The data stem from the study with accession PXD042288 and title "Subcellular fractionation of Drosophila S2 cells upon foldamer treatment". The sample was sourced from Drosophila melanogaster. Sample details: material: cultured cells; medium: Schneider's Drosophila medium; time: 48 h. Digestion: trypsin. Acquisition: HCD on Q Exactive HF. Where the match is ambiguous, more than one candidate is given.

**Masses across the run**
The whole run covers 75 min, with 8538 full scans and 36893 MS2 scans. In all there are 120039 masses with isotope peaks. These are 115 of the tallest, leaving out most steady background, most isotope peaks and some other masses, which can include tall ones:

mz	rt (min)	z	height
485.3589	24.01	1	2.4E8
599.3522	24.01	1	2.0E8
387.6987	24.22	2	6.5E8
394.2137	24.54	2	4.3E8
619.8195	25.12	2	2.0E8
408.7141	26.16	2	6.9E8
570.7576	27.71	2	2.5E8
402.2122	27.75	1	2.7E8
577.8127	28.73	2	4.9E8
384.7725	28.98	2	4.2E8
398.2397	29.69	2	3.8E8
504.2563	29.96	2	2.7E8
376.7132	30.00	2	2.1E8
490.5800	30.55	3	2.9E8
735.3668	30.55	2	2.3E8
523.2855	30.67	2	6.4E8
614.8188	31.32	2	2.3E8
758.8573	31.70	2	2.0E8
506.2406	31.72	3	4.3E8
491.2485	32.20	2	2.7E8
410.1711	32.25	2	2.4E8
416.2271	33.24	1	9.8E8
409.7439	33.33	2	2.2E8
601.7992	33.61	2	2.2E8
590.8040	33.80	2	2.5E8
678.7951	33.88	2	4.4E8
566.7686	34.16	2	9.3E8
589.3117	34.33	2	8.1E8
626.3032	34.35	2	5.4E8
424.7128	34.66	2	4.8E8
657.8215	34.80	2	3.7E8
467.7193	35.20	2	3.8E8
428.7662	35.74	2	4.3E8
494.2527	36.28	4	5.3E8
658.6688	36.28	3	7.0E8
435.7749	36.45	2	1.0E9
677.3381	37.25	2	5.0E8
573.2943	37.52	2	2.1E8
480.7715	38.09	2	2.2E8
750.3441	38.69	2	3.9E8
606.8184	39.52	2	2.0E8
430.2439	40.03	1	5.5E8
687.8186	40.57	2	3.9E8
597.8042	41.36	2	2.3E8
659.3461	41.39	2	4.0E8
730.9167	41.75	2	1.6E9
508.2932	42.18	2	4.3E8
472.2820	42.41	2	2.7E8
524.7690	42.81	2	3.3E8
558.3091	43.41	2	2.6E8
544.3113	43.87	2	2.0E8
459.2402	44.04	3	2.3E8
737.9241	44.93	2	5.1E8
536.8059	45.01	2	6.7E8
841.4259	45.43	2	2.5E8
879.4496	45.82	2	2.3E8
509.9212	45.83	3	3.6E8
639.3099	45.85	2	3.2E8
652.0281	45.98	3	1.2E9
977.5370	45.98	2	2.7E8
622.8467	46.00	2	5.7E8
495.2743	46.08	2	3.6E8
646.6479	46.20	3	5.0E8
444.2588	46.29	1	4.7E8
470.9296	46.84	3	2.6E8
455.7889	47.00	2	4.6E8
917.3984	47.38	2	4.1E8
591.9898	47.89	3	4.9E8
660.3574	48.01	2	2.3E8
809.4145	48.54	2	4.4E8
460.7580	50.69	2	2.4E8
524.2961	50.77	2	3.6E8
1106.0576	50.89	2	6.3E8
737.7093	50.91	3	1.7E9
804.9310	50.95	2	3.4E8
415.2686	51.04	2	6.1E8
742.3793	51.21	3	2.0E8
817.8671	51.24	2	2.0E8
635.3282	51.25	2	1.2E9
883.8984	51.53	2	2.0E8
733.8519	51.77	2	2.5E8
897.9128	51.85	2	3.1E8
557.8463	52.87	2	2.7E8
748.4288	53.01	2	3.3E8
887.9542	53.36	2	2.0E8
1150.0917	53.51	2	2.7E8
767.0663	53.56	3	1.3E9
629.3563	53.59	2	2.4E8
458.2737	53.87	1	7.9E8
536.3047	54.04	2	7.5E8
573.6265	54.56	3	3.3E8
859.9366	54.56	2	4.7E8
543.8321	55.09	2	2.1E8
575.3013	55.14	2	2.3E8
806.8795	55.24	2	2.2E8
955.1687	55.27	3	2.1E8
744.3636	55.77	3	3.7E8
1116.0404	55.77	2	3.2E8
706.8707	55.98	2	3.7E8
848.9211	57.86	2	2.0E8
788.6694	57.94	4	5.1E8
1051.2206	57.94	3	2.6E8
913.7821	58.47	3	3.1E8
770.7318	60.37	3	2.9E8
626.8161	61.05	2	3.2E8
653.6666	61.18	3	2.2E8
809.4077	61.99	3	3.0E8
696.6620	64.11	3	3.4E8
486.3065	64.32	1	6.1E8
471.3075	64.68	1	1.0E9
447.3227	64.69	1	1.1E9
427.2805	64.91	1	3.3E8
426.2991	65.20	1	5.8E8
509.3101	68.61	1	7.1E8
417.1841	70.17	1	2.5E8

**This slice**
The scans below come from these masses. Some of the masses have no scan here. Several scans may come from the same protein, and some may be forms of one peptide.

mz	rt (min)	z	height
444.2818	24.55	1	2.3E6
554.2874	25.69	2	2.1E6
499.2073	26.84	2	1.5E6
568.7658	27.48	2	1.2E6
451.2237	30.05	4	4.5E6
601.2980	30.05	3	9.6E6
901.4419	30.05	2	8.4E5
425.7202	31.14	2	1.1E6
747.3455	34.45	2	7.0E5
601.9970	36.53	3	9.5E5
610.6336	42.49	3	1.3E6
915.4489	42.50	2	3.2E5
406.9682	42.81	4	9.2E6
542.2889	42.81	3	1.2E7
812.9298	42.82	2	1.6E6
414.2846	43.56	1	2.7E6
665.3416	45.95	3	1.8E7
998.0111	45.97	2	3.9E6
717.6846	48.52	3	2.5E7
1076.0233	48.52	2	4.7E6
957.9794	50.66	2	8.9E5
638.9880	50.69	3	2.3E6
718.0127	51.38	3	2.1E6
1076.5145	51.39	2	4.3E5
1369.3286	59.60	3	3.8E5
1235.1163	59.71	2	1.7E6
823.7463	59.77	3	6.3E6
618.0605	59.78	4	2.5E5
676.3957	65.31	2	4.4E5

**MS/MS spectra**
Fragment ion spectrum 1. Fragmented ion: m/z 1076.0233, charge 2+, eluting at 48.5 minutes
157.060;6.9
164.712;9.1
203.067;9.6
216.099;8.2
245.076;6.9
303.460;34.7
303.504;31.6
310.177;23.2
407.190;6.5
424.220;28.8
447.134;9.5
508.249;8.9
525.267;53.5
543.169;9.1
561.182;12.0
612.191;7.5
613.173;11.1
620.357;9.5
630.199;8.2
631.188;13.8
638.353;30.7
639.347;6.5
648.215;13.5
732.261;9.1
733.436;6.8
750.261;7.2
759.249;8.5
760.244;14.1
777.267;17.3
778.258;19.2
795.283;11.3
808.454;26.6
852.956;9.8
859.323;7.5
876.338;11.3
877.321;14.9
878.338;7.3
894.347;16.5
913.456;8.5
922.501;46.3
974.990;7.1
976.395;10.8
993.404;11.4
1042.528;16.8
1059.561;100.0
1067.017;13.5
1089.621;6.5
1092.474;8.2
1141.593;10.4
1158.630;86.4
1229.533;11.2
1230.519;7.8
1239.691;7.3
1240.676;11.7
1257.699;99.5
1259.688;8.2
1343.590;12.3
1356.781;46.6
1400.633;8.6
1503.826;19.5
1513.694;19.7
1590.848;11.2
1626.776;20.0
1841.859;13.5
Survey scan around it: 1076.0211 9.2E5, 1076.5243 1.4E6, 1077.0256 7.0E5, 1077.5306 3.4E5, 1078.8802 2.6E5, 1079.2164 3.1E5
Assignment: SDEDNSFVVVHNGIITNYK
Estimated confidence: 0.99
Could also be: none close
Protein: glutamine--fructose-6-phosphate transaminase (isomerizing) (Gfat2, Q9VAW3)
Matched peaks: 203.067 -> b2; 216.099 -> int TN; 245.076 -> int DE; 310.177 -> y2; 407.190 -> y3-NH3; 424.220 -> y3; 447.134 -> b4; 508.249 -> y4-NH3; 525.267 -> y4; 543.169 -> b5-H2O; 561.182 -> b5; 620.357 -> y11-H2O++; 630.199 -> b6-H2O; 631.188 -> b6-NH3; 638.353 -> y5; 648.215 -> b6; 733.436 -> y6-H2O; 777.267 -> b7-H2O; 778.258 -> b7-NH3; 795.283 -> b7; 808.454 -> y7; 852.956 -> y15++; 876.338 -> b8-H2O; 877.321 -> b8-NH3; 894.347 -> b8; 922.501 -> y8; 974.990 -> y17++; 976.395 -> b9-NH3; 993.404 -> b9; 1042.528 -> y9-NH3; 1059.561 -> y9; 1067.017 -> precursor-H2O++; 1092.474 -> b10; 1141.593 -> y10-NH3; 1158.630 -> y10; 1229.533 -> b11; 1239.691 -> y11-H2O; 1240.676 -> y11-NH3; 1257.699 -> y11; 1343.590 -> b12; 1356.781 -> y12; 1400.633 -> b13; 1503.826 -> y13; 1513.694 -> b14; 1590.848 -> y14; 1626.776 -> b15; 1841.859 -> b17

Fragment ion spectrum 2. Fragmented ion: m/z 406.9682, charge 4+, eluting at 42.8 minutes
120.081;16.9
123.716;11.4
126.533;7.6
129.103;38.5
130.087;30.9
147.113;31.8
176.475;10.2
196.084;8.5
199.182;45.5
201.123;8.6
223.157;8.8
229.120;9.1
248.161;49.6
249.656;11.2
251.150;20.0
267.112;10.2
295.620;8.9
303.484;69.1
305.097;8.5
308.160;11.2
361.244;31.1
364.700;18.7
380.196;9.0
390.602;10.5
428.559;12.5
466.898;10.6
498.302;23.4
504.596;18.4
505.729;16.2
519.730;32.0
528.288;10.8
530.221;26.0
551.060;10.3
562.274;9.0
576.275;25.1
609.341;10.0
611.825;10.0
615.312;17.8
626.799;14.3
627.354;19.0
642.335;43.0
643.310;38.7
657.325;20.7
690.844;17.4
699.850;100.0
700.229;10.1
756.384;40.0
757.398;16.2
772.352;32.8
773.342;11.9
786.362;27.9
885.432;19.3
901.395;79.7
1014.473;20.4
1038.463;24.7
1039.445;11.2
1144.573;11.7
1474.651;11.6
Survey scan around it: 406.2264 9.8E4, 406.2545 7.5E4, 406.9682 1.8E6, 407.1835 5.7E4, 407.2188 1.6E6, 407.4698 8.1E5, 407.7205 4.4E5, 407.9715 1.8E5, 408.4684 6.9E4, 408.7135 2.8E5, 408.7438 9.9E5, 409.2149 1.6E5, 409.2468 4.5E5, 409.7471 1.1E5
Assignment: ILDEREIEEHLTK
Estimated confidence: 0.99
Could also be: none close
Protein: Proteasome subunit alpha type-6 (Prosalpha1, Q9XZJ4)
Matched peaks: 129.103 -> y1-H2O; 130.087 -> y1-NH3; 147.113 -> y1; 199.182 -> a2; 248.161 -> y2; 249.656 -> y4++; 361.244 -> y3; 380.196 -> int EHL; 428.559 -> y10+++; 466.898 -> y11+++; 498.302 -> y4; 504.596 -> y12+++; 530.221 -> int DERE; 609.341 -> b5-H2O; 627.354 -> b5; 642.335 -> y10++; 690.844 -> y11-H2O++; 699.850 -> y11++; 756.384 -> b6

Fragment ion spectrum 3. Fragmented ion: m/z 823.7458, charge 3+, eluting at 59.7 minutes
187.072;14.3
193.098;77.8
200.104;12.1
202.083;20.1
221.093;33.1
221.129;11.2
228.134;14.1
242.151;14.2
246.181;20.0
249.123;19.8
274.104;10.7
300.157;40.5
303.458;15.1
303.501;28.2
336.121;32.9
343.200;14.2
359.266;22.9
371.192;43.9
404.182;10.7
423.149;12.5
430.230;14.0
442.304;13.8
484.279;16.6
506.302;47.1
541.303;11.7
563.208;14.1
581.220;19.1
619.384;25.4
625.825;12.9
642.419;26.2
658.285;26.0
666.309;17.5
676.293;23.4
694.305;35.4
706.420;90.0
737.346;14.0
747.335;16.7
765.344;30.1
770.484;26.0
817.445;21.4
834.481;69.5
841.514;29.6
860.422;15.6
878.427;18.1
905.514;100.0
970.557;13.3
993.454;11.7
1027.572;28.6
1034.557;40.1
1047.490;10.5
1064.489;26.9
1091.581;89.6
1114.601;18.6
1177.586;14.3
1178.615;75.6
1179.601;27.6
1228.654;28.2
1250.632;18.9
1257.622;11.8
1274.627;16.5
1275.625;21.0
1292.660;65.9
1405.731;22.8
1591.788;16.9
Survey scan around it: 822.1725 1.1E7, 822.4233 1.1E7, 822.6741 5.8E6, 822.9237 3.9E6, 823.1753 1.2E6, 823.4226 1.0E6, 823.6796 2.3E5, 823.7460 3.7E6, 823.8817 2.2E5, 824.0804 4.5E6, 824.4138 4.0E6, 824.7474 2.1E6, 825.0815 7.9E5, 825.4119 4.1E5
Assignment: GYDSTGIAIDALNSGEAQSIM[Oxidation]LVK
Estimated confidence: 0.99
Could also be: none close
Protein: glutamine--fructose-6-phosphate transaminase (isomerizing) (Gfat2, Q9VAW3)
Matched peaks: 187.072 -> int DA; 193.098 -> a2; 200.104 -> int AQ; 202.083 -> int NS; 221.093 -> b2; 228.134 -> int LN; 242.151 -> int GIA; 246.181 -> y2; 274.104 -> int SGE; 300.157 -> int AID; 336.121 -> b3; 343.200 -> int TGIA; 359.266 -> y3; 371.192 -> int AIDA; 423.149 -> b4; 442.304 -> y4-CH4SO; 506.302 -> y4; 563.208 -> b6-H2O; 581.220 -> b6; 619.384 -> y5; 642.419 -> y6-CH4SO; 666.309 -> a7; 676.293 -> b7-H2O; 694.305 -> b7; 706.420 -> y6; 737.346 -> a8; 747.335 -> b8-H2O; 765.344 -> b8; 770.484 -> y7-CH4SO; 817.445 -> y7-NH3; 834.481 -> y7; 841.514 -> y8-CH4SO; 860.422 -> b9-H2O; 878.427 -> b9; 905.514 -> y8; 970.557 -> y9-CH4SO; 993.454 -> b10; 1034.557 -> y9; 1064.489 -> b11; 1091.581 -> y10; 1177.586 -> b12; 1178.615 -> y11; 1228.654 -> y12-CH4SO; 1274.627 -> y12-H2O; 1275.625 -> y12-NH3; 1292.660 -> y12; 1405.731 -> y13; 1591.788 -> y15

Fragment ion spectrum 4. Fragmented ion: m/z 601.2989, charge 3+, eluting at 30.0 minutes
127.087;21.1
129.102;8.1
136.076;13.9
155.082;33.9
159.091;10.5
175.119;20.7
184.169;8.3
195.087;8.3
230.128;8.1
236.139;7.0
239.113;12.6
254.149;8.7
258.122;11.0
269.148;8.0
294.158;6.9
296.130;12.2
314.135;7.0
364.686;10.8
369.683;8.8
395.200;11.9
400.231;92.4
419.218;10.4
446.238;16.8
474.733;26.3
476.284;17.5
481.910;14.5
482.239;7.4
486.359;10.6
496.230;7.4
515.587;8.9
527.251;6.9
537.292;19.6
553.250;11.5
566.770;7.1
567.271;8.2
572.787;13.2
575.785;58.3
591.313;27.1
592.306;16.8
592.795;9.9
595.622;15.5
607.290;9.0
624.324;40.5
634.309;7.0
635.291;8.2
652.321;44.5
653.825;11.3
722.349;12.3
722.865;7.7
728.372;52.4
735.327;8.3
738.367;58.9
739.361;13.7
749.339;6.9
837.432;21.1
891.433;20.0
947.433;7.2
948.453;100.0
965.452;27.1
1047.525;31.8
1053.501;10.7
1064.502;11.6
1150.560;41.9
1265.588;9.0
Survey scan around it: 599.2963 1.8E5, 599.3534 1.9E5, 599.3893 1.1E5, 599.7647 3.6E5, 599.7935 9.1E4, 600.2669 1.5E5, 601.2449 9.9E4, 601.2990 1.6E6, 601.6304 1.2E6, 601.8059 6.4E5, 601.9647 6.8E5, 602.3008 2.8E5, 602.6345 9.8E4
Assignment: WATHGVPSEVNSHPQR
Estimated confidence: 0.98
Could also be: none close
Protein: glutamine--fructose-6-phosphate transaminase (isomerizing) (Gfat2, Q9VAW3)
Matched peaks: 159.091 -> immonium W; 175.119 -> y1; 195.087 -> int HG; 230.128 -> a2; 239.113 -> int TH; 254.149 -> int GVP; 258.122 -> b2; 269.148 -> y4++; 294.158 -> int HGV; 314.135 -> int PSE; 369.683 -> y6++; 395.200 -> int THGV; 400.231 -> y3; 419.218 -> y7++; 474.733 -> y8-H2O++; 481.910 -> y13+++; 496.230 -> b4; 515.587 -> y14+++; 527.251 -> y9++; 537.292 -> y4; 553.250 -> b5; 566.770 -> y10-H2O++; 567.271 -> y10-NH3++; 575.785 -> y10++; 595.622 -> precursor-NH3+++; 607.290 -> y5-NH3; 624.324 -> y5; 634.309 -> b6-H2O; 652.321 -> b6; 653.825 -> y12++; 722.349 -> y13++; 738.367 -> y6; 837.432 -> y7; 947.433 -> b9-H2O; 948.453 -> y8-H2O; 965.452 -> b9; 1053.501 -> y9; 1064.502 -> b10; 1150.560 -> y10; 1265.588 -> b12

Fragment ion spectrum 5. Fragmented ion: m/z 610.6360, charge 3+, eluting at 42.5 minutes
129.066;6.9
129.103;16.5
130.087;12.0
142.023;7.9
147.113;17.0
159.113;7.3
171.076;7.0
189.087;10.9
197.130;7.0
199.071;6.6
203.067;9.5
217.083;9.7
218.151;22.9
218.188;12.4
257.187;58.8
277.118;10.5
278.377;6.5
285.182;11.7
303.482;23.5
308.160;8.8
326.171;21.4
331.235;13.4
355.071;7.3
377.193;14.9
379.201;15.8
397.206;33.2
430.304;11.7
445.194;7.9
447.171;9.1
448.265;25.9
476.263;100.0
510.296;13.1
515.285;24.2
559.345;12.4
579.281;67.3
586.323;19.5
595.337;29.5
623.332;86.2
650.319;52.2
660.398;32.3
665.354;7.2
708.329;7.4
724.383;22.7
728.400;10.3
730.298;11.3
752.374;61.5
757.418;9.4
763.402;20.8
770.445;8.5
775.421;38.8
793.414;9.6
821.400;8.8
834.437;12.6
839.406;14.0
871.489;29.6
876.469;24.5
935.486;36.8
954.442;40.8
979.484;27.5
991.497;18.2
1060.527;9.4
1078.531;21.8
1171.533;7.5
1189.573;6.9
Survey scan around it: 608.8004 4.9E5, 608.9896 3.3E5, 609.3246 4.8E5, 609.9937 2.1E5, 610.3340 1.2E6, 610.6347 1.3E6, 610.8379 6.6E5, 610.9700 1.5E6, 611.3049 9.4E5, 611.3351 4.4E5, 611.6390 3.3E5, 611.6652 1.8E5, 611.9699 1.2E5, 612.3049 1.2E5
Assignment: RGYVFESDTDTEVIAK
Estimated confidence: 0.99
Could also be: none close
Protein: glutamine--fructose-6-phosphate transaminase (isomerizing) (Gfat2, Q9VAW3)
Matched peaks: 129.103 -> y1-H2O; 130.087 -> y1-NH3; 147.113 -> y1; 189.087 -> int ES-CO; 199.071 -> int ES-H2O; 203.067 -> int SD; 217.083 -> int ES; 218.151 -> y2; 277.118 -> int FE; 331.235 -> y3; 377.193 -> b3; 430.304 -> y4; 445.194 -> int DTEV; 447.171 -> int TDTE; 448.265 -> a4; 476.263 -> b4; 559.345 -> y5; 595.337 -> a5; 623.332 -> b5; 660.398 -> y6; 724.383 -> a6; 752.374 -> b6; 757.418 -> y7-H2O; 775.421 -> y7; 821.400 -> b7-H2O; 839.406 -> b7; 876.469 -> y8; 954.442 -> b8; 991.497 -> y9; 1060.527 -> y10-H2O; 1078.531 -> y10

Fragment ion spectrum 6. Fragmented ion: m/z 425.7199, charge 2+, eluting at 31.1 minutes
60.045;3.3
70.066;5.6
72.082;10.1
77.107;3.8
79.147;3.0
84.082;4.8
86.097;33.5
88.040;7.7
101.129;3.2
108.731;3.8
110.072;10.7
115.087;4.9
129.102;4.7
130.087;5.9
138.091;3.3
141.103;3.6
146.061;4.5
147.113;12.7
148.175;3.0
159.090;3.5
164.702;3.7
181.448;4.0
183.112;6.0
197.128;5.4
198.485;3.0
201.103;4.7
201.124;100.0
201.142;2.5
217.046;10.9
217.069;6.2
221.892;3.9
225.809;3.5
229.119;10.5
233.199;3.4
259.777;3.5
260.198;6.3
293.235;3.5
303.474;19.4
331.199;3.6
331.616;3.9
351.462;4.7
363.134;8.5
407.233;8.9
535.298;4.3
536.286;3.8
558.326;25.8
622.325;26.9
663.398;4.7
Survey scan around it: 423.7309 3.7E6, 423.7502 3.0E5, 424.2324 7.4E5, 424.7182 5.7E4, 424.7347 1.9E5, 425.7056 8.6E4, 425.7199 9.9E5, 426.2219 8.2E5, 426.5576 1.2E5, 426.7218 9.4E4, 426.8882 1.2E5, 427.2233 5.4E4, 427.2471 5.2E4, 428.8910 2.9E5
Assignment: DLSQM[Oxidation]IK
Estimated confidence: 0.99
Could also be: none close
Protein: Protein ROP (Rop, Q07327)
Matched peaks: 60.045 -> immonium S; 84.082 -> immonium K-NH3; 86.097 -> immonium L/I; 88.040 -> a1; 129.102 -> y1-H2O; 130.087 -> y1-NH3; 147.113 -> y1; 201.124 -> a2; 229.119 -> b2; 260.198 -> y2; 363.134 -> int SQM[Oxidation]; 407.233 -> y3; 535.298 -> y4; 558.326 -> y5-CH4SO; 622.325 -> y5

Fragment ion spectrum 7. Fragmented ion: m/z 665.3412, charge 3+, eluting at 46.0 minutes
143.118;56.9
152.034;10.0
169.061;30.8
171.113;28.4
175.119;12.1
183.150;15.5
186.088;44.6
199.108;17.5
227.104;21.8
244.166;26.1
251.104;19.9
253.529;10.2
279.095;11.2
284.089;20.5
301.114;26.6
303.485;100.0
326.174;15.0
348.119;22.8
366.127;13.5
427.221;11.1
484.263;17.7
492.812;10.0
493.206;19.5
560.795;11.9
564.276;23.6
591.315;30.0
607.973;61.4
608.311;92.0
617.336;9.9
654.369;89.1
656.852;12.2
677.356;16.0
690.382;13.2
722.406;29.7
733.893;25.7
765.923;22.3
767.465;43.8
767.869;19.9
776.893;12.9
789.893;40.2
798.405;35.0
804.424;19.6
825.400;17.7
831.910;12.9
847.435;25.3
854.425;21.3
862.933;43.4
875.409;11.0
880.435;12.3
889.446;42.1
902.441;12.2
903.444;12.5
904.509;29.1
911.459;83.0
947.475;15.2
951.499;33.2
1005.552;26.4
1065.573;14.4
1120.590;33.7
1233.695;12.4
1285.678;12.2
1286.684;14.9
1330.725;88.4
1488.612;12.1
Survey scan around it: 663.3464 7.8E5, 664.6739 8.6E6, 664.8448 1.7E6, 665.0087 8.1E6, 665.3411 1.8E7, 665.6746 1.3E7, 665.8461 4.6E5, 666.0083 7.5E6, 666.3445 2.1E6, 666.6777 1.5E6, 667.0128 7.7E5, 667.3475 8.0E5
Assignment: GQDYSLPIDTHIGIAHTR
Estimated confidence: 0.99
Could also be: none close
Protein: glutamine--fructose-6-phosphate transaminase (isomerizing) (Gfat2, Q9VAW3)
Matched peaks: 169.061 -> b2-NH3; 175.119 -> y1; 186.088 -> b2; 284.089 -> b3-NH3; 301.114 -> b3; 326.174 -> int PID; 348.119 -> int DYS-H2O; 366.127 -> int DYS; 427.221 -> int PIDT; 484.263 -> y4; 560.795 -> y10++; 564.276 -> int PIDTH; 617.336 -> y11++; 654.369 -> y6; 722.406 -> y13++; 765.923 -> y14++; 904.509 -> y8; 1005.552 -> y9; 1120.590 -> y10; 1330.725 -> y12

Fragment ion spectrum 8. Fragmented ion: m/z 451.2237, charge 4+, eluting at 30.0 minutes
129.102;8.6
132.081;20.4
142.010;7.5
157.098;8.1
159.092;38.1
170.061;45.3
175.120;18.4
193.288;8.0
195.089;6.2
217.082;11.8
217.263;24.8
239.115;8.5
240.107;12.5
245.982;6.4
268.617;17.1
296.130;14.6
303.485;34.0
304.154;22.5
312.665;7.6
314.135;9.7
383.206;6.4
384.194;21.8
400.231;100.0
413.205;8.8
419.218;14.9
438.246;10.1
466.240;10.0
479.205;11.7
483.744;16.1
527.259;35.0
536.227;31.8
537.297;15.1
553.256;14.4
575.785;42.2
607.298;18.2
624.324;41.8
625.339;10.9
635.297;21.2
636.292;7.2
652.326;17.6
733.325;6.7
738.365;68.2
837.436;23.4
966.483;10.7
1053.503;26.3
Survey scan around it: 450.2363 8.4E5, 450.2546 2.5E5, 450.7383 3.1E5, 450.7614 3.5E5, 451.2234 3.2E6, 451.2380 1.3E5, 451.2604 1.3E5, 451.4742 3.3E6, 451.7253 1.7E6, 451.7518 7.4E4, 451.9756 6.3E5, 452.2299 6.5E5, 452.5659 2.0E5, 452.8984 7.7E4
Same neutral mass as scan 4, in a different charge state and at about the same time. The peaks in common include scan 4's y4, y5, y6, y7, y7++, y9, y9++ and y10++.
Assignment: WATHGVPSEVNSHPQR
Estimated confidence: 0.99
Could also be: none close
Protein: glutamine--fructose-6-phosphate transaminase (isomerizing) (Gfat2, Q9VAW3)
Matched peaks: 129.102 -> int GV-CO; 157.098 -> int GV; 159.092 -> immonium W; 175.120 -> y1; 195.089 -> int HG; 217.082 -> int SE; 239.115 -> int TH; 304.154 -> y5-NH3++; 312.665 -> y5++; 314.135 -> int PSE; 383.206 -> y3-NH3; 384.194 -> y10+++; 400.231 -> y3; 413.205 -> int VPSE; 419.218 -> y7++; 483.744 -> y8++; 527.259 -> y9++; 537.297 -> y4; 553.256 -> b5; 575.785 -> y10++; 607.298 -> y5-NH3; 624.324 -> y5; 652.326 -> b6; 738.365 -> y6; 837.436 -> y7; 966.483 -> y8; 1053.503 -> y9

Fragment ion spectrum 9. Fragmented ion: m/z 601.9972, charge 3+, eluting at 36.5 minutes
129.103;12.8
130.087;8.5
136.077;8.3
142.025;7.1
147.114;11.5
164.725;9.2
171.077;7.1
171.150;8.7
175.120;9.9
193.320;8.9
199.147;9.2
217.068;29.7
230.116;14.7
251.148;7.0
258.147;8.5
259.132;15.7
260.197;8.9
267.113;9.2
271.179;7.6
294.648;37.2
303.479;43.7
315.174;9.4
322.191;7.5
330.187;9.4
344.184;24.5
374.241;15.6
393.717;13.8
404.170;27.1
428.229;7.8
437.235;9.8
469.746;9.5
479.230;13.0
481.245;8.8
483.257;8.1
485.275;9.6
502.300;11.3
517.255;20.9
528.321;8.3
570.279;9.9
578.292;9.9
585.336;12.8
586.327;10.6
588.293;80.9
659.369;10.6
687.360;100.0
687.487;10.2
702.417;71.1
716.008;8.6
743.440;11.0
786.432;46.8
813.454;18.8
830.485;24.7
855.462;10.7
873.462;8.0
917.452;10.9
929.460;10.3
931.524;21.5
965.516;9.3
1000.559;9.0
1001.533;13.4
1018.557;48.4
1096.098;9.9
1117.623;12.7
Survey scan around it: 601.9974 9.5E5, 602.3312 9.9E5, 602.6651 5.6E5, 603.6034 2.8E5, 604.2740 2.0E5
Assignment: HEHIAVVSTQVTQNLK
Estimated confidence: 0.99
Could also be: none close
Protein: Protein ROP (Rop, Q07327)
Matched peaks: 129.103 -> y1-H2O; 130.087 -> y1-NH3; 147.114 -> y1; 171.150 -> int VV-CO; 199.147 -> int VV; 230.116 -> int TQ; 259.132 -> b4++; 260.197 -> y2; 267.113 -> b2; 294.648 -> b5++; 322.191 -> int HIA; 344.184 -> b6++; 374.241 -> y3; 393.717 -> b7++; 404.170 -> b3; 428.229 -> b8-H2O++; 437.235 -> b8++; 485.275 -> y4-NH3; 502.300 -> y4; 517.255 -> b4; 570.279 -> b5-H2O; 585.336 -> y5-H2O; 586.327 -> y5-NH3; 588.293 -> b5; 659.369 -> a6; 687.360 -> b6; 702.417 -> y6; 786.432 -> b7; 813.454 -> y7-NH3; 830.485 -> y7; 873.462 -> b8; 931.524 -> y8; 1001.533 -> y9-NH3; 1018.557 -> y9; 1117.623 -> y10

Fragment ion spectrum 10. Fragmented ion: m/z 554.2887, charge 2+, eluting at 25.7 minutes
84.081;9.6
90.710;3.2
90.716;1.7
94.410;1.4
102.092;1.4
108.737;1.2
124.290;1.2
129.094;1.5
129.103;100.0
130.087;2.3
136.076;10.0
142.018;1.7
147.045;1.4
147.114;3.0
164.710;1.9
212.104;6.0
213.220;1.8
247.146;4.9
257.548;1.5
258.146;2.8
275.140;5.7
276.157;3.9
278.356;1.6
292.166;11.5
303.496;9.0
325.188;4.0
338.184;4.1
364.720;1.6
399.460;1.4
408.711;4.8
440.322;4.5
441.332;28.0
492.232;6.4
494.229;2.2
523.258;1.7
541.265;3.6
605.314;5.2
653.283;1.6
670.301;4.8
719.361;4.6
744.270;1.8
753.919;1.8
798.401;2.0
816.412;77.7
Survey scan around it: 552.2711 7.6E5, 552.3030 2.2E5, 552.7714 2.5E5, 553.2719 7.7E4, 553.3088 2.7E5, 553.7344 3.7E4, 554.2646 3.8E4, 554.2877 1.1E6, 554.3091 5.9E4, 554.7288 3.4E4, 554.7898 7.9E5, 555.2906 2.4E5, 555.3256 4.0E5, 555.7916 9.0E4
Assignment: YKPNLSEEK
Estimated confidence: 0.99
Could also be: none close
Protein: Proteasome subunit alpha type-6 (Prosalpha1, Q9XZJ4)
Matched peaks: 84.081 -> immonium K-NH3; 129.103 -> y1-H2O; 130.087 -> y1-NH3; 136.076 -> immonium Y; 147.114 -> y1; 258.146 -> y2-H2O; 275.140 -> b2-NH3; 276.157 -> y2; 292.166 -> b2; 325.188 -> int PNL; 408.711 -> y7++; 492.232 -> y4; 541.265 -> int PNLSE; 605.314 -> y5; 719.361 -> y6; 798.401 -> y7-H2O; 816.412 -> y7

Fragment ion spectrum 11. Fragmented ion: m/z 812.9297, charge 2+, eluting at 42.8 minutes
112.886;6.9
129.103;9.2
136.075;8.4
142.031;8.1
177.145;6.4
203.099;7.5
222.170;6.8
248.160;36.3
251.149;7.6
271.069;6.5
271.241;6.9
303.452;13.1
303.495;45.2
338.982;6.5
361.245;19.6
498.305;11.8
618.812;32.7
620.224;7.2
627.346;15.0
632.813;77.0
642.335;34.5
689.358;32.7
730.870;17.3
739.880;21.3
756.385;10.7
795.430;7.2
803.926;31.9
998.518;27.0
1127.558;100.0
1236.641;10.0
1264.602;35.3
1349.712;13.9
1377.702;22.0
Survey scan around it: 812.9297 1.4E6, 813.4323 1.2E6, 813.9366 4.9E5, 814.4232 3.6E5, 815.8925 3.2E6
The same neutral mass as scan 2, in a different charge state and at about the same time. Recurring here: scan 2's b5, b6, y2, y3, y4 and y10++.
Assignment: ILDEREIEEHLTK
Estimated confidence: 0.99
Could also be: none close
Protein: Proteasome subunit alpha type-6 (Prosalpha1, Q9XZJ4)
Matched peaks: 129.103 -> y1-H2O; 248.160 -> y2; 251.149 -> int HL; 361.245 -> y3; 498.305 -> y4; 627.346 -> b5; 632.813 -> b10++; 642.335 -> y10++; 689.358 -> b11++; 730.870 -> b12-H2O++; 739.880 -> b12++; 756.385 -> b6; 803.926 -> precursor-H2O++; 998.518 -> b8; 1127.558 -> b9; 1349.712 -> a11; 1377.702 -> b11

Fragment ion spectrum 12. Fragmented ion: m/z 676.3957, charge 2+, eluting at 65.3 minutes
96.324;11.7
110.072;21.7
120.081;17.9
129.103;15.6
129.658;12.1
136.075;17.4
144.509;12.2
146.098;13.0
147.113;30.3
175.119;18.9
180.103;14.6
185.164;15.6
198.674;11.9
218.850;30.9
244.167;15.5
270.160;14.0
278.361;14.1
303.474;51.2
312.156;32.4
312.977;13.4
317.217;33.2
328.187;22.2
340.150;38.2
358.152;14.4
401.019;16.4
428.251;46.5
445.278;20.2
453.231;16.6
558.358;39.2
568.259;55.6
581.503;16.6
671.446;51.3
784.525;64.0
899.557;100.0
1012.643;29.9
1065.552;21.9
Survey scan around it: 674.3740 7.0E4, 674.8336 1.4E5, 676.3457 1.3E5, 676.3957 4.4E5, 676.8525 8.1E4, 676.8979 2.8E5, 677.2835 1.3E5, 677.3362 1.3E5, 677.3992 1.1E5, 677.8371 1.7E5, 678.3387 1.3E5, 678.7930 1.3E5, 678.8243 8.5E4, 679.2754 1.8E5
Assignment: [Gln->pyro-Glu]-QEVLDLLLQGLK
Estimated confidence: 0.99
Could also be: none close
Protein: glutamine--fructose-6-phosphate transaminase (isomerizing) (Gfat2, Q9VAW3)
Matched peaks: 129.103 -> y1-H2O; 147.113 -> y1; 312.156 -> a3; 317.217 -> y3; 328.187 -> int VLD; 340.150 -> b3; 428.251 -> y4-NH3; 445.278 -> y4; 453.231 -> b4; 558.358 -> y5; 568.259 -> b5; 671.446 -> y6; 784.525 -> y7; 899.557 -> y8; 1012.643 -> y9

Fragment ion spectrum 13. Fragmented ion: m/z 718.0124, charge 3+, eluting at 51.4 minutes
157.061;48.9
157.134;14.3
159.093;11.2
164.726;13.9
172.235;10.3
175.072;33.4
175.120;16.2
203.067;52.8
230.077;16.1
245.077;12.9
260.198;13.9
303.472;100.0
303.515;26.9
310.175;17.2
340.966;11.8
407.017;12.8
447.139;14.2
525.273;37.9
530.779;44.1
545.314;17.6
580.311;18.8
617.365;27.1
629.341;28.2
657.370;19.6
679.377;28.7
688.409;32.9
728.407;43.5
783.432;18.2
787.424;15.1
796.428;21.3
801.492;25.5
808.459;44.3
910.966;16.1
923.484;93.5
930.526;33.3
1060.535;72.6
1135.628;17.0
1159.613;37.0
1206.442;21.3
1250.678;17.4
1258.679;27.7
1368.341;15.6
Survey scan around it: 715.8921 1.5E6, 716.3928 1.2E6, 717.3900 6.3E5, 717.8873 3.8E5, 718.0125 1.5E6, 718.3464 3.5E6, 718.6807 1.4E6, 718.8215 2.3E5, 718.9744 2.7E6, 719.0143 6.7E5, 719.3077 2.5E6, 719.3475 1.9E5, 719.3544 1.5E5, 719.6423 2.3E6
Relative to scan 1, this peptide measures about 0.98 Da heavier. Shared peaks include scan 1's b2, b4, y2, y4 and y7. Moved by the same mass: scan 1's y8 to 923.484, y9 to 1060.535, y10 to 1159.613, y11 to 1258.679.
Assignment: SDEDNSFVVVHN[Deamidated]GIITNYK
Estimated confidence: 0.99
Could also be: none close
Protein: glutamine--fructose-6-phosphate transaminase (isomerizing) (Gfat2, Q9VAW3)
Matched peaks: 175.072 -> a2; 203.067 -> b2; 230.077 -> int DN; 245.077 -> int DE; 310.175 -> y2; 447.139 -> b4; 525.273 -> y4; 530.779 -> y9++; 580.311 -> y10++; 679.377 -> y12++; 787.424 -> y14-H2O++; 796.428 -> y14++; 808.459 -> y7; 910.966 -> y16++; 923.484 -> y8; 1060.535 -> y9; 1159.613 -> y10; 1258.679 -> y11

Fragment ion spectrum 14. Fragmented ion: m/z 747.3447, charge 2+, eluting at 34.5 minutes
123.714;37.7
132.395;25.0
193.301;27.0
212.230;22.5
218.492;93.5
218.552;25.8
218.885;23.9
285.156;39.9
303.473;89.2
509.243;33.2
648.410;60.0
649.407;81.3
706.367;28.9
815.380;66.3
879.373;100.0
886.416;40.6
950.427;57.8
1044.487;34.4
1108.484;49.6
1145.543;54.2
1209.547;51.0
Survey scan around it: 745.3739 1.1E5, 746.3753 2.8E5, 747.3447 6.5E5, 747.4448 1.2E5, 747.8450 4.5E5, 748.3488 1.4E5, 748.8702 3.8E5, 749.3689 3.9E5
Assignment: QGVTSAAGAGGM[Oxidation]EWR
Estimated confidence: 0.90
Could also be: none close
Protein: Protein ROP (Rop, Q07327)
Matched peaks: 285.156 -> b3; 815.380 -> y8-CH4SO; 879.373 -> y8; 886.416 -> y9-CH4SO; 950.427 -> y9; 1044.487 -> y11-CH4SO; 1108.484 -> y11; 1209.547 -> y12

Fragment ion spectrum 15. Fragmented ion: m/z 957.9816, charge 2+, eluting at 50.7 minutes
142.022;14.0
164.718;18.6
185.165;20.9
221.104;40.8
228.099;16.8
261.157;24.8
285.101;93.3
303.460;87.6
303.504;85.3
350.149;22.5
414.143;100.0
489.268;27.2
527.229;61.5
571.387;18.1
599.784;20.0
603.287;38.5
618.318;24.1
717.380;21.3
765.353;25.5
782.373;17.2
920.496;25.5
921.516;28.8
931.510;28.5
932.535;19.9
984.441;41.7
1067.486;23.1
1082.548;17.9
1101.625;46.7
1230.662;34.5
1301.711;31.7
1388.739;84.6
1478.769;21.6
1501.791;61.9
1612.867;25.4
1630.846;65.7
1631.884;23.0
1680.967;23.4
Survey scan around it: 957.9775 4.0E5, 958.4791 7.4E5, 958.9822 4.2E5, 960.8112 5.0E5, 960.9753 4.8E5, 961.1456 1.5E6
Assignment: M[Oxidation]HEISAEGITLVEDINK
Estimated confidence: 0.99
Could also be: none close
Protein: Protein ROP (Rop, Q07327)
Matched peaks: 221.104 -> b2-CH4SO; 261.157 -> y2; 285.101 -> b2; 350.149 -> b3-CH4SO; 414.143 -> b3; 489.268 -> y4; 527.229 -> b4; 599.784 -> b11++; 618.318 -> y5; 717.380 -> y6; 931.510 -> y8; 984.441 -> b9; 1067.486 -> b10-H2O; 1101.625 -> y10; 1230.662 -> y11; 1301.711 -> y12; 1388.739 -> y13; 1501.791 -> y14; 1612.867 -> y15-H2O; 1630.846 -> y15

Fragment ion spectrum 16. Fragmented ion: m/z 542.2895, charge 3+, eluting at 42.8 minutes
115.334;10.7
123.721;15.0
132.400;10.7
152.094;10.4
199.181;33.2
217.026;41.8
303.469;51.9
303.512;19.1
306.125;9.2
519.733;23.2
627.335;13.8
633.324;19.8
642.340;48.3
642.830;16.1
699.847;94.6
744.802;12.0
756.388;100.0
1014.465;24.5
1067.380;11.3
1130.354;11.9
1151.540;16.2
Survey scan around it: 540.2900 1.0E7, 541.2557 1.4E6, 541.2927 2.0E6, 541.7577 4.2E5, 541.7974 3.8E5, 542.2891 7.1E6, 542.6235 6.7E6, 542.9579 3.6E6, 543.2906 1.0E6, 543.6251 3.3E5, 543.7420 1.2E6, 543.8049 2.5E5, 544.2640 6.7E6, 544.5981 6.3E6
Same neutral mass as scan 11, in a different charge state and at about the same time. Shared peaks include that scan's b5, b6 and y10++.
Assignment: ILDEREIEEHLTK
Estimated confidence: 0.90
Could also be: none close
Protein: Proteasome subunit alpha type-6 (Prosalpha1, Q9XZJ4)
Matched peaks: 199.181 -> a2; 627.335 -> b5; 633.324 -> y10-H2O++; 642.340 -> y10++; 699.847 -> y11++; 756.388 -> b6

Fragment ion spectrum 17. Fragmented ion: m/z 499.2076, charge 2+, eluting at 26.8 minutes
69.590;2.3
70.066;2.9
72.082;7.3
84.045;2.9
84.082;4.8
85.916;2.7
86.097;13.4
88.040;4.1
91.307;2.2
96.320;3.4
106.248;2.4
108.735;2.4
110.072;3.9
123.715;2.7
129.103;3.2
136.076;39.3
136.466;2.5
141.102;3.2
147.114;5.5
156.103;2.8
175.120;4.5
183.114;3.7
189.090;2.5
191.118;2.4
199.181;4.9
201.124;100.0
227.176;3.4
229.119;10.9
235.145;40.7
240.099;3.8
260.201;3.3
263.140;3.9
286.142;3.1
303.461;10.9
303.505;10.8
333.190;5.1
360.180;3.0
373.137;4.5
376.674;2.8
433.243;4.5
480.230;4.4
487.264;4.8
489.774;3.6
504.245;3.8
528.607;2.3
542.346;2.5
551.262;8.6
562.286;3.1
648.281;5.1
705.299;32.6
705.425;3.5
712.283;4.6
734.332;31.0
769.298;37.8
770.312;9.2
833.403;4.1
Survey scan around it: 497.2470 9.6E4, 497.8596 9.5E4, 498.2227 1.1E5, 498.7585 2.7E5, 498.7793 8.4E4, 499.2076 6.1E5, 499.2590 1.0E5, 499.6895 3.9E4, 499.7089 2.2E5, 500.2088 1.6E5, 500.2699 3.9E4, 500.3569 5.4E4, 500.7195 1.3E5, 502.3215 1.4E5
Assignment: DIGC[+58.0055]AM[+15.9949]TGR
Estimated confidence: 0.90
Could also be: none close
Protein: Proteasome subunit alpha type-6 (Prosalpha1, Q9XZJ4)
Matched peaks: 86.097 -> immonium L/I; 88.040 -> a1; 175.120 -> y1; 201.124 -> a2; 229.119 -> b2; 286.142 -> b3; 333.190 -> y3; 480.230 -> y4; 487.264 -> y5-CH4SO; 551.262 -> y5; 648.281 -> y6-CH4SO; 705.299 -> y7-CH4SO; 712.283 -> y6; 769.298 -> y7

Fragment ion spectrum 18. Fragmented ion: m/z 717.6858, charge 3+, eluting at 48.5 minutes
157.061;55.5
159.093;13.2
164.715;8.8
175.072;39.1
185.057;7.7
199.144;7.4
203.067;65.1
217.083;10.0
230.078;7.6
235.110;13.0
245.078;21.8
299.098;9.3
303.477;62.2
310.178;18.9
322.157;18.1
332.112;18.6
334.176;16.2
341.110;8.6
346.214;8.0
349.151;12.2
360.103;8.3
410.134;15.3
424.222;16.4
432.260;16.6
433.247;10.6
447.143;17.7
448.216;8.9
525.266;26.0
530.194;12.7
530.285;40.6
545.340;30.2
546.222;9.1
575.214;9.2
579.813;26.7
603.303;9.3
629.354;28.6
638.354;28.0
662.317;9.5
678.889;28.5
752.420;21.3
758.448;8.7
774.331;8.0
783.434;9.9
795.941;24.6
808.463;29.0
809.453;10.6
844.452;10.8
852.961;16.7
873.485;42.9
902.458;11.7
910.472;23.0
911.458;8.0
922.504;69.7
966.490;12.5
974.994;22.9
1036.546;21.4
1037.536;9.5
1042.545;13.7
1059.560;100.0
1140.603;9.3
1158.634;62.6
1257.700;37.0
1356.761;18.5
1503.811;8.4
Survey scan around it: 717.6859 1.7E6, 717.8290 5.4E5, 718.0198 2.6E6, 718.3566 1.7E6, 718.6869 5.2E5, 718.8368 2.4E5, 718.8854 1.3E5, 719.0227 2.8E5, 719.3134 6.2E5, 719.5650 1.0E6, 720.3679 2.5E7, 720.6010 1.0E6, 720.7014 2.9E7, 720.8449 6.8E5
Same neutral mass as scan 1, in a different charge state and at about the same time. Shared peaks include scan 1's y7, y8, y9, y10, y11, y12, y15++ and y17++.
Assignment: SDEDNSFVVVHNGIITNYK
Estimated confidence: 0.99
Could also be: none close
Protein: glutamine--fructose-6-phosphate transaminase (isomerizing) (Gfat2, Q9VAW3)
Matched peaks: 175.072 -> a2; 185.057 -> b2-H2O; 199.144 -> int VV; 203.067 -> b2; 217.083 -> int DE-CO; 230.078 -> int DN; 235.110 -> int SF; 245.078 -> int DE; 310.178 -> y2; 332.112 -> b3; 334.176 -> int SFV; 346.214 -> int FVV; 349.151 -> int NSF; 360.103 -> int DED; 424.222 -> y3; 433.247 -> int SFVV; 447.143 -> b4; 525.266 -> y4; 530.285 -> y9++; 579.813 -> y10++; 629.354 -> y11++; 638.354 -> y5; 678.889 -> y12++; 752.420 -> y13++; 795.941 -> y14++; 808.463 -> y7; 844.452 -> y15-NH3++; 852.961 -> y15++; 910.472 -> y16++; 922.504 -> y8; 966.490 -> y17-NH3++; 974.994 -> y17++; 1042.545 -> y9-NH3; 1059.560 -> y9; 1140.603 -> y10-H2O; 1158.634 -> y10; 1257.700 -> y11; 1356.761 -> y12

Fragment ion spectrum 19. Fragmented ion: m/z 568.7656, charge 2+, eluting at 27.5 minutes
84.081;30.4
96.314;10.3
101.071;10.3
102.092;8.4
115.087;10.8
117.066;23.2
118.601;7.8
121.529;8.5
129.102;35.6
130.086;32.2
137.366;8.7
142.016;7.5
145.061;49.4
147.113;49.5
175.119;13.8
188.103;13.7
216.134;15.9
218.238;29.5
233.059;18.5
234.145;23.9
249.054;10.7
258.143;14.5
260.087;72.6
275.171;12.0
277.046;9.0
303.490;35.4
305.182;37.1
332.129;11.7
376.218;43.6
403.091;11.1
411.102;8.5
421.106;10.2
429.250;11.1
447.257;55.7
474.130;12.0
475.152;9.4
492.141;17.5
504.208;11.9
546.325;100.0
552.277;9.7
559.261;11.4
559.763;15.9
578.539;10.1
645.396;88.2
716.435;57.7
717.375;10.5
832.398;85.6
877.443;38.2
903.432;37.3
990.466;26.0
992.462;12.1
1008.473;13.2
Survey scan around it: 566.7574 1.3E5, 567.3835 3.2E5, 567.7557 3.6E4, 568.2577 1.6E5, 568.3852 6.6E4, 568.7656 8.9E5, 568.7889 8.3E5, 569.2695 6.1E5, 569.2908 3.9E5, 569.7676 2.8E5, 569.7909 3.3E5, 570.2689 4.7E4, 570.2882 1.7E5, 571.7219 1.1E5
Assignment: SGDC[+58.0055]AVVATQK
Estimated confidence: 0.90
Could also be: none close
Protein: Proteasome subunit alpha type-6 (Prosalpha1, Q9XZJ4)
Matched peaks: 84.081 -> immonium K-NH3; 101.071 -> immonium Q; 117.066 -> a2; 129.102 -> y1-H2O; 130.086 -> y1-NH3; 145.061 -> b2; 147.113 -> y1; 233.059 -> int C[+58.0055]A; 258.143 -> y2-NH3; 260.087 -> b3; 275.171 -> y2; 332.129 -> int C[+58.0055]AV; 376.218 -> y3; 403.091 -> b4-H2O; 421.106 -> b4; 429.250 -> y4-H2O; 447.257 -> y4; 474.130 -> b5-H2O; 492.141 -> b5; 546.325 -> y5; 559.763 -> precursor-H2O++; 645.396 -> y6; 716.435 -> y7; 877.443 -> y8; 992.462 -> y9

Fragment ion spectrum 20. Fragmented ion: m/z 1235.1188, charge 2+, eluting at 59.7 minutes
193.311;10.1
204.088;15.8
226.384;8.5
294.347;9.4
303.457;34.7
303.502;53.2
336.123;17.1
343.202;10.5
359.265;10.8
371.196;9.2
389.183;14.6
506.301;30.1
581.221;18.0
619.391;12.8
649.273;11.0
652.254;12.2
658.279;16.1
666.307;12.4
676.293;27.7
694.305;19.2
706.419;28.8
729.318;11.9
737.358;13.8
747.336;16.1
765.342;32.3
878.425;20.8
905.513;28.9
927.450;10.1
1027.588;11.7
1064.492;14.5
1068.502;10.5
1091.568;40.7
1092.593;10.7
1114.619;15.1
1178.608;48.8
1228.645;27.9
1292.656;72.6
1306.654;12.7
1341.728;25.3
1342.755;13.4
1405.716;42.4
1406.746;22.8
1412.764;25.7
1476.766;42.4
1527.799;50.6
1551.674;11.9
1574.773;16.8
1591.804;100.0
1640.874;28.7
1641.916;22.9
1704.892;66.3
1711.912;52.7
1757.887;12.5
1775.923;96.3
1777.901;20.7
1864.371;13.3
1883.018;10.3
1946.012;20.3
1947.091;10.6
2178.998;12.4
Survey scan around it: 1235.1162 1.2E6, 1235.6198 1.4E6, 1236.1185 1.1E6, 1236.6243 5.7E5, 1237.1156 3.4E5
The same neutral mass as scan 3, in a different charge state and at about the same time. Recurring here: that scan's y4, y5, y6, y8, y10, y11, y12 and y15.
Assignment: GYDSTGIAIDALNSGEAQSIM[Oxidation]LVK
Estimated confidence: 0.99
Could also be: none close
Protein: glutamine--fructose-6-phosphate transaminase (isomerizing) (Gfat2, Q9VAW3)
Matched peaks: 336.123 -> b3; 359.265 -> y3; 371.196 -> int AIDA; 506.301 -> y4; 581.221 -> b6; 619.391 -> y5; 666.307 -> a7; 676.293 -> b7-H2O; 694.305 -> b7; 706.419 -> y6; 747.336 -> b8-H2O; 765.342 -> b8; 878.425 -> b9; 905.513 -> y8; 1064.492 -> b11; 1091.568 -> y10; 1114.619 -> y11-CH4SO; 1178.608 -> y11; 1292.656 -> y12; 1476.766 -> y14; 1527.799 -> y15-CH4SO; 1574.773 -> y15-NH3; 1591.804 -> y15; 1704.892 -> y16; 1775.923 -> y17; 1946.012 -> y19

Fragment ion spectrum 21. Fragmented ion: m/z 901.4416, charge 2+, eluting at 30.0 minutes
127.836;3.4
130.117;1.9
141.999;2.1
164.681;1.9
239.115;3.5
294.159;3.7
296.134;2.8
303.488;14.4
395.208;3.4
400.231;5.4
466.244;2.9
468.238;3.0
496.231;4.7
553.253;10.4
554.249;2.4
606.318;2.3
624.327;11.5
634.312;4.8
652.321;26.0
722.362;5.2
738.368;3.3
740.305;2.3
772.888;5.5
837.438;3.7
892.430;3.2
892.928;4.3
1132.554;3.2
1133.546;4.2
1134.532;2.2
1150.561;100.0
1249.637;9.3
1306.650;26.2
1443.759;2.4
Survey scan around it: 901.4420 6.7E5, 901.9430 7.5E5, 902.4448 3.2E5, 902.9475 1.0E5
The same neutral mass as scan 8, at another charge and at about the same time. The peaks in common include scan 8's b5, b6, y3, y5, y6 and y7.
Assignment: WATHGVPSEVNSHPQR
Estimated confidence: 0.99
Could also be: none close
Protein: glutamine--fructose-6-phosphate transaminase (isomerizing) (Gfat2, Q9VAW3)
Matched peaks: 239.115 -> int TH; 294.159 -> int HGV; 296.134 -> int THG; 395.208 -> int THGV; 400.231 -> y3; 468.238 -> a4; 496.231 -> b4; 553.253 -> b5; 606.318 -> y5-H2O; 624.327 -> y5; 634.312 -> b6-H2O; 652.321 -> b6; 722.362 -> y13++; 738.368 -> y6; 772.888 -> y14++; 837.438 -> y7; 892.430 -> precursor-H2O++; 892.928 -> precursor-NH3++; 1132.554 -> y10-H2O; 1133.546 -> y10-NH3; 1150.561 -> y10; 1249.637 -> y11; 1306.650 -> y12

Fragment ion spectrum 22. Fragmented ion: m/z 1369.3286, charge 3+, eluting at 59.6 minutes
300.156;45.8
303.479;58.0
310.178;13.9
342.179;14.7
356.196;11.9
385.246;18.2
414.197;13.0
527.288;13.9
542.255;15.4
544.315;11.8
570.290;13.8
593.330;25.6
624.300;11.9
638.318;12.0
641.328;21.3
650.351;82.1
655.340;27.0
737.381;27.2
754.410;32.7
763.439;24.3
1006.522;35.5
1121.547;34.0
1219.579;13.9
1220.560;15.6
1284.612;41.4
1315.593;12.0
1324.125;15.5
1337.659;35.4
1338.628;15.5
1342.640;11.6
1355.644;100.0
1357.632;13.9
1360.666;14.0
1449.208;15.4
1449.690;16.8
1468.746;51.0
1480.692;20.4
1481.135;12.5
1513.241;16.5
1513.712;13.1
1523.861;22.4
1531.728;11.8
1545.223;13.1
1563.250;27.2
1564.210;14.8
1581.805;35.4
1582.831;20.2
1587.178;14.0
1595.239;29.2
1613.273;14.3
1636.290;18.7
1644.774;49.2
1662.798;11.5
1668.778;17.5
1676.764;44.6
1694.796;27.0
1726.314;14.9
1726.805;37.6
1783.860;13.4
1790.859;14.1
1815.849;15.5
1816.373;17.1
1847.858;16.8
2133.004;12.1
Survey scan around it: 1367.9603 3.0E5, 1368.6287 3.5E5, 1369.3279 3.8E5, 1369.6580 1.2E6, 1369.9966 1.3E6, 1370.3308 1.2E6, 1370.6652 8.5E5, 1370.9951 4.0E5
Assignment: IADINQVYTQNAEM[+15.9949]RPLGC[+58.0055]SM[+15.9949]VLIAYDNEIGPSVYK
Estimated confidence: 0.90
Could also be: none close
Protein: Proteasome subunit alpha type-6 (Prosalpha1, Q9XZJ4)
Matched peaks: 300.156 -> b3; 310.178 -> y2; 342.179 -> int NQV; 356.196 -> int INQ; 414.197 -> int ADIN; 527.288 -> b5; 593.330 -> y5; 638.318 -> b6-NH3; 650.351 -> y6; 655.340 -> b6; 737.381 -> b7-NH3; 754.410 -> b7; 763.439 -> y7; 1006.522 -> y9; 1121.547 -> y10; 1284.612 -> y11; 1337.659 -> y12-H2O; 1338.628 -> y12-NH3; 1355.644 -> y12; 1468.746 -> y13; 1480.692 -> y26++; 1563.250 -> y28-CH4SO++; 1581.805 -> y14; 1595.239 -> y28++; 1644.774 -> y29-CH4SO++; 1676.764 -> y29++; 1726.314 -> y30++; 1726.805 -> y30++ iso1; 2133.004 -> y19

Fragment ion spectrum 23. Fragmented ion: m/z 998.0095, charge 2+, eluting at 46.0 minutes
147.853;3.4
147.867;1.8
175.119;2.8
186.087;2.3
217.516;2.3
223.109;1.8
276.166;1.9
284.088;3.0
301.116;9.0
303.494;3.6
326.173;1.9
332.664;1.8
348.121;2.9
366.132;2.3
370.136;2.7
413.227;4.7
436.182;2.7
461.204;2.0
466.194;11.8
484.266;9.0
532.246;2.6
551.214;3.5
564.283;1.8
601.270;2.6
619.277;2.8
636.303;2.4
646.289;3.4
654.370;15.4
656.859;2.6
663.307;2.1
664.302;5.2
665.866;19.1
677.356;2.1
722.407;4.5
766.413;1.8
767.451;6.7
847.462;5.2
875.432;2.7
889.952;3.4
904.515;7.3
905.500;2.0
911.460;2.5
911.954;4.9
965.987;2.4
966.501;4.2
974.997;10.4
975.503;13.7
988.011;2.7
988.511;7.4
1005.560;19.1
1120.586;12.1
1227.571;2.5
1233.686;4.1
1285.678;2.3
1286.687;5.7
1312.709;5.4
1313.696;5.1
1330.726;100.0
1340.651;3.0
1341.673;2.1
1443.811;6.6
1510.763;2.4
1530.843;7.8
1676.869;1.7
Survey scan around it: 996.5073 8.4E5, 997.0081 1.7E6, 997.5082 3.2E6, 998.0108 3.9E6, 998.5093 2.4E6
Assignment: GQDYSLPIDTHIGIAHTR with an M+1 precursor
Estimated confidence: 0.99
Could also be: none close
Protein: glutamine--fructose-6-phosphate transaminase (isomerizing) (Gfat2, Q9VAW3)
Matched peaks: 175.119 -> y1; 186.087 -> b2; 276.166 -> y2; 284.088 -> b3-NH3; 301.116 -> b3; 326.173 -> int PID; 348.121 -> int DYS-H2O; 366.132 -> int DYS; 413.227 -> y3; 484.266 -> y4; 551.214 -> b5; 564.283 -> int PIDTH; 636.303 -> a6; 646.289 -> b6-H2O; 654.370 -> y6; 656.859 -> y12-H2O++; 664.302 -> b6; 665.866 -> y12++; 722.407 -> y13++; 767.451 -> y7; 847.462 -> y15++; 904.515 -> y8; 988.511 -> precursor-H2O++; 1005.560 -> y9; 1120.586 -> y10; 1227.571 -> b11; 1233.686 -> y11; 1312.709 -> y12-H2O; 1313.696 -> y12-NH3; 1330.726 -> y12; 1340.651 -> b12; 1443.811 -> y13; 1510.763 -> b14; 1530.843 -> y14; 1676.869 -> y15-NH3

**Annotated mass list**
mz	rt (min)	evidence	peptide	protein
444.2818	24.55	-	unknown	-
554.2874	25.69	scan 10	YKPNLSEEK	Prosalpha1
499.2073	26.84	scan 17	DIGC[+58.0055]AM[+15.9949]TGR	Prosalpha1
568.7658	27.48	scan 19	SGDC[+58.0055]AVVATQK	Prosalpha1
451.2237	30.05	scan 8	WATHGVPSEVNSHPQR	Gfat2
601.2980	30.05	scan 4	WATHGVPSEVNSHPQR	Gfat2
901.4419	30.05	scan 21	WATHGVPSEVNSHPQR	Gfat2
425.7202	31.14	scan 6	DLSQM[Oxidation]IK	Rop
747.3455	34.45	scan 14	QGVTSAAGAGGM[Oxidation]EWR	Rop
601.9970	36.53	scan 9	HEHIAVVSTQVTQNLK	Rop
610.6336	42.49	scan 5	RGYVFESDTDTEVIAK	Gfat2
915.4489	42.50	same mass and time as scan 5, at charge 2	RGYVFESDTDTEVIAK	Gfat2
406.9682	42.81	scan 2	ILDEREIEEHLTK	Prosalpha1
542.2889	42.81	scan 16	ILDEREIEEHLTK	Prosalpha1
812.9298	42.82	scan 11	ILDEREIEEHLTK	Prosalpha1
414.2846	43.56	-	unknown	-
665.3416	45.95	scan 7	GQDYSLPIDTHIGIAHTR	Gfat2
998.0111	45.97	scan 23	GQDYSLPIDTHIGIAHTR with an M+1 precursor	Gfat2
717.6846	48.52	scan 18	SDEDNSFVVVHNGIITNYK	Gfat2
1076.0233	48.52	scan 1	SDEDNSFVVVHNGIITNYK	Gfat2
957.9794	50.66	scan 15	M[Oxidation]HEISAEGITLVEDINK	Rop
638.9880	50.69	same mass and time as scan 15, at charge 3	M[Oxidation]HEISAEGITLVEDINK	Rop
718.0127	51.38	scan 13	SDEDNSFVVVHN[Deamidated]GIITNYK	Gfat2
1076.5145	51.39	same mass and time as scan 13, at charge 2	SDEDNSFVVVHN[Deamidated]GIITNYK	Gfat2
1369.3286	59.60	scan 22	IADINQVYTQNAEM[+15.9949]RPLGC[+58.0055]SM[+15.9949]VLIAYDNEIGPSVYK	Prosalpha1
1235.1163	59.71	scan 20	GYDSTGIAIDALNSGEAQSIM[Oxidation]LVK	Gfat2
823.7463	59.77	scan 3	GYDSTGIAIDALNSGEAQSIM[Oxidation]LVK	Gfat2
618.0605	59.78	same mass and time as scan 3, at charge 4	GYDSTGIAIDALNSGEAQSIM[Oxidation]LVK	Gfat2
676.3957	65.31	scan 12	[Gln->pyro-Glu]-QEVLDLLLQGLK	Gfat2

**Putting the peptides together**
- Scans 1, 3, 4, 5, 7, 8, 12, 13, 18, 20, 21 and 23: 6 peptides of glutamine--fructose-6-phosphate transaminase (isomerizing) (Gfat2, Q9VAW3). These scans cover residues 17-28, 34-57, 75-127 and 136-151 of its 683 residues.
- Scans 2, 10, 11, 16, 17, 19 and 22: 5 peptides of Proteasome subunit alpha type-6 (Prosalpha1, Q9XZJ4). These scans cover residues 44-54, 75-83, 118-153, 183-191 and 227-239 of its 244 residues.
- Scans 6, 9, 14 and 15: 4 peptides of Protein ROP (Rop, Q07327). These scans cover residues 26-40, 58-74, 302-317 and 335-341 of its 597 residues.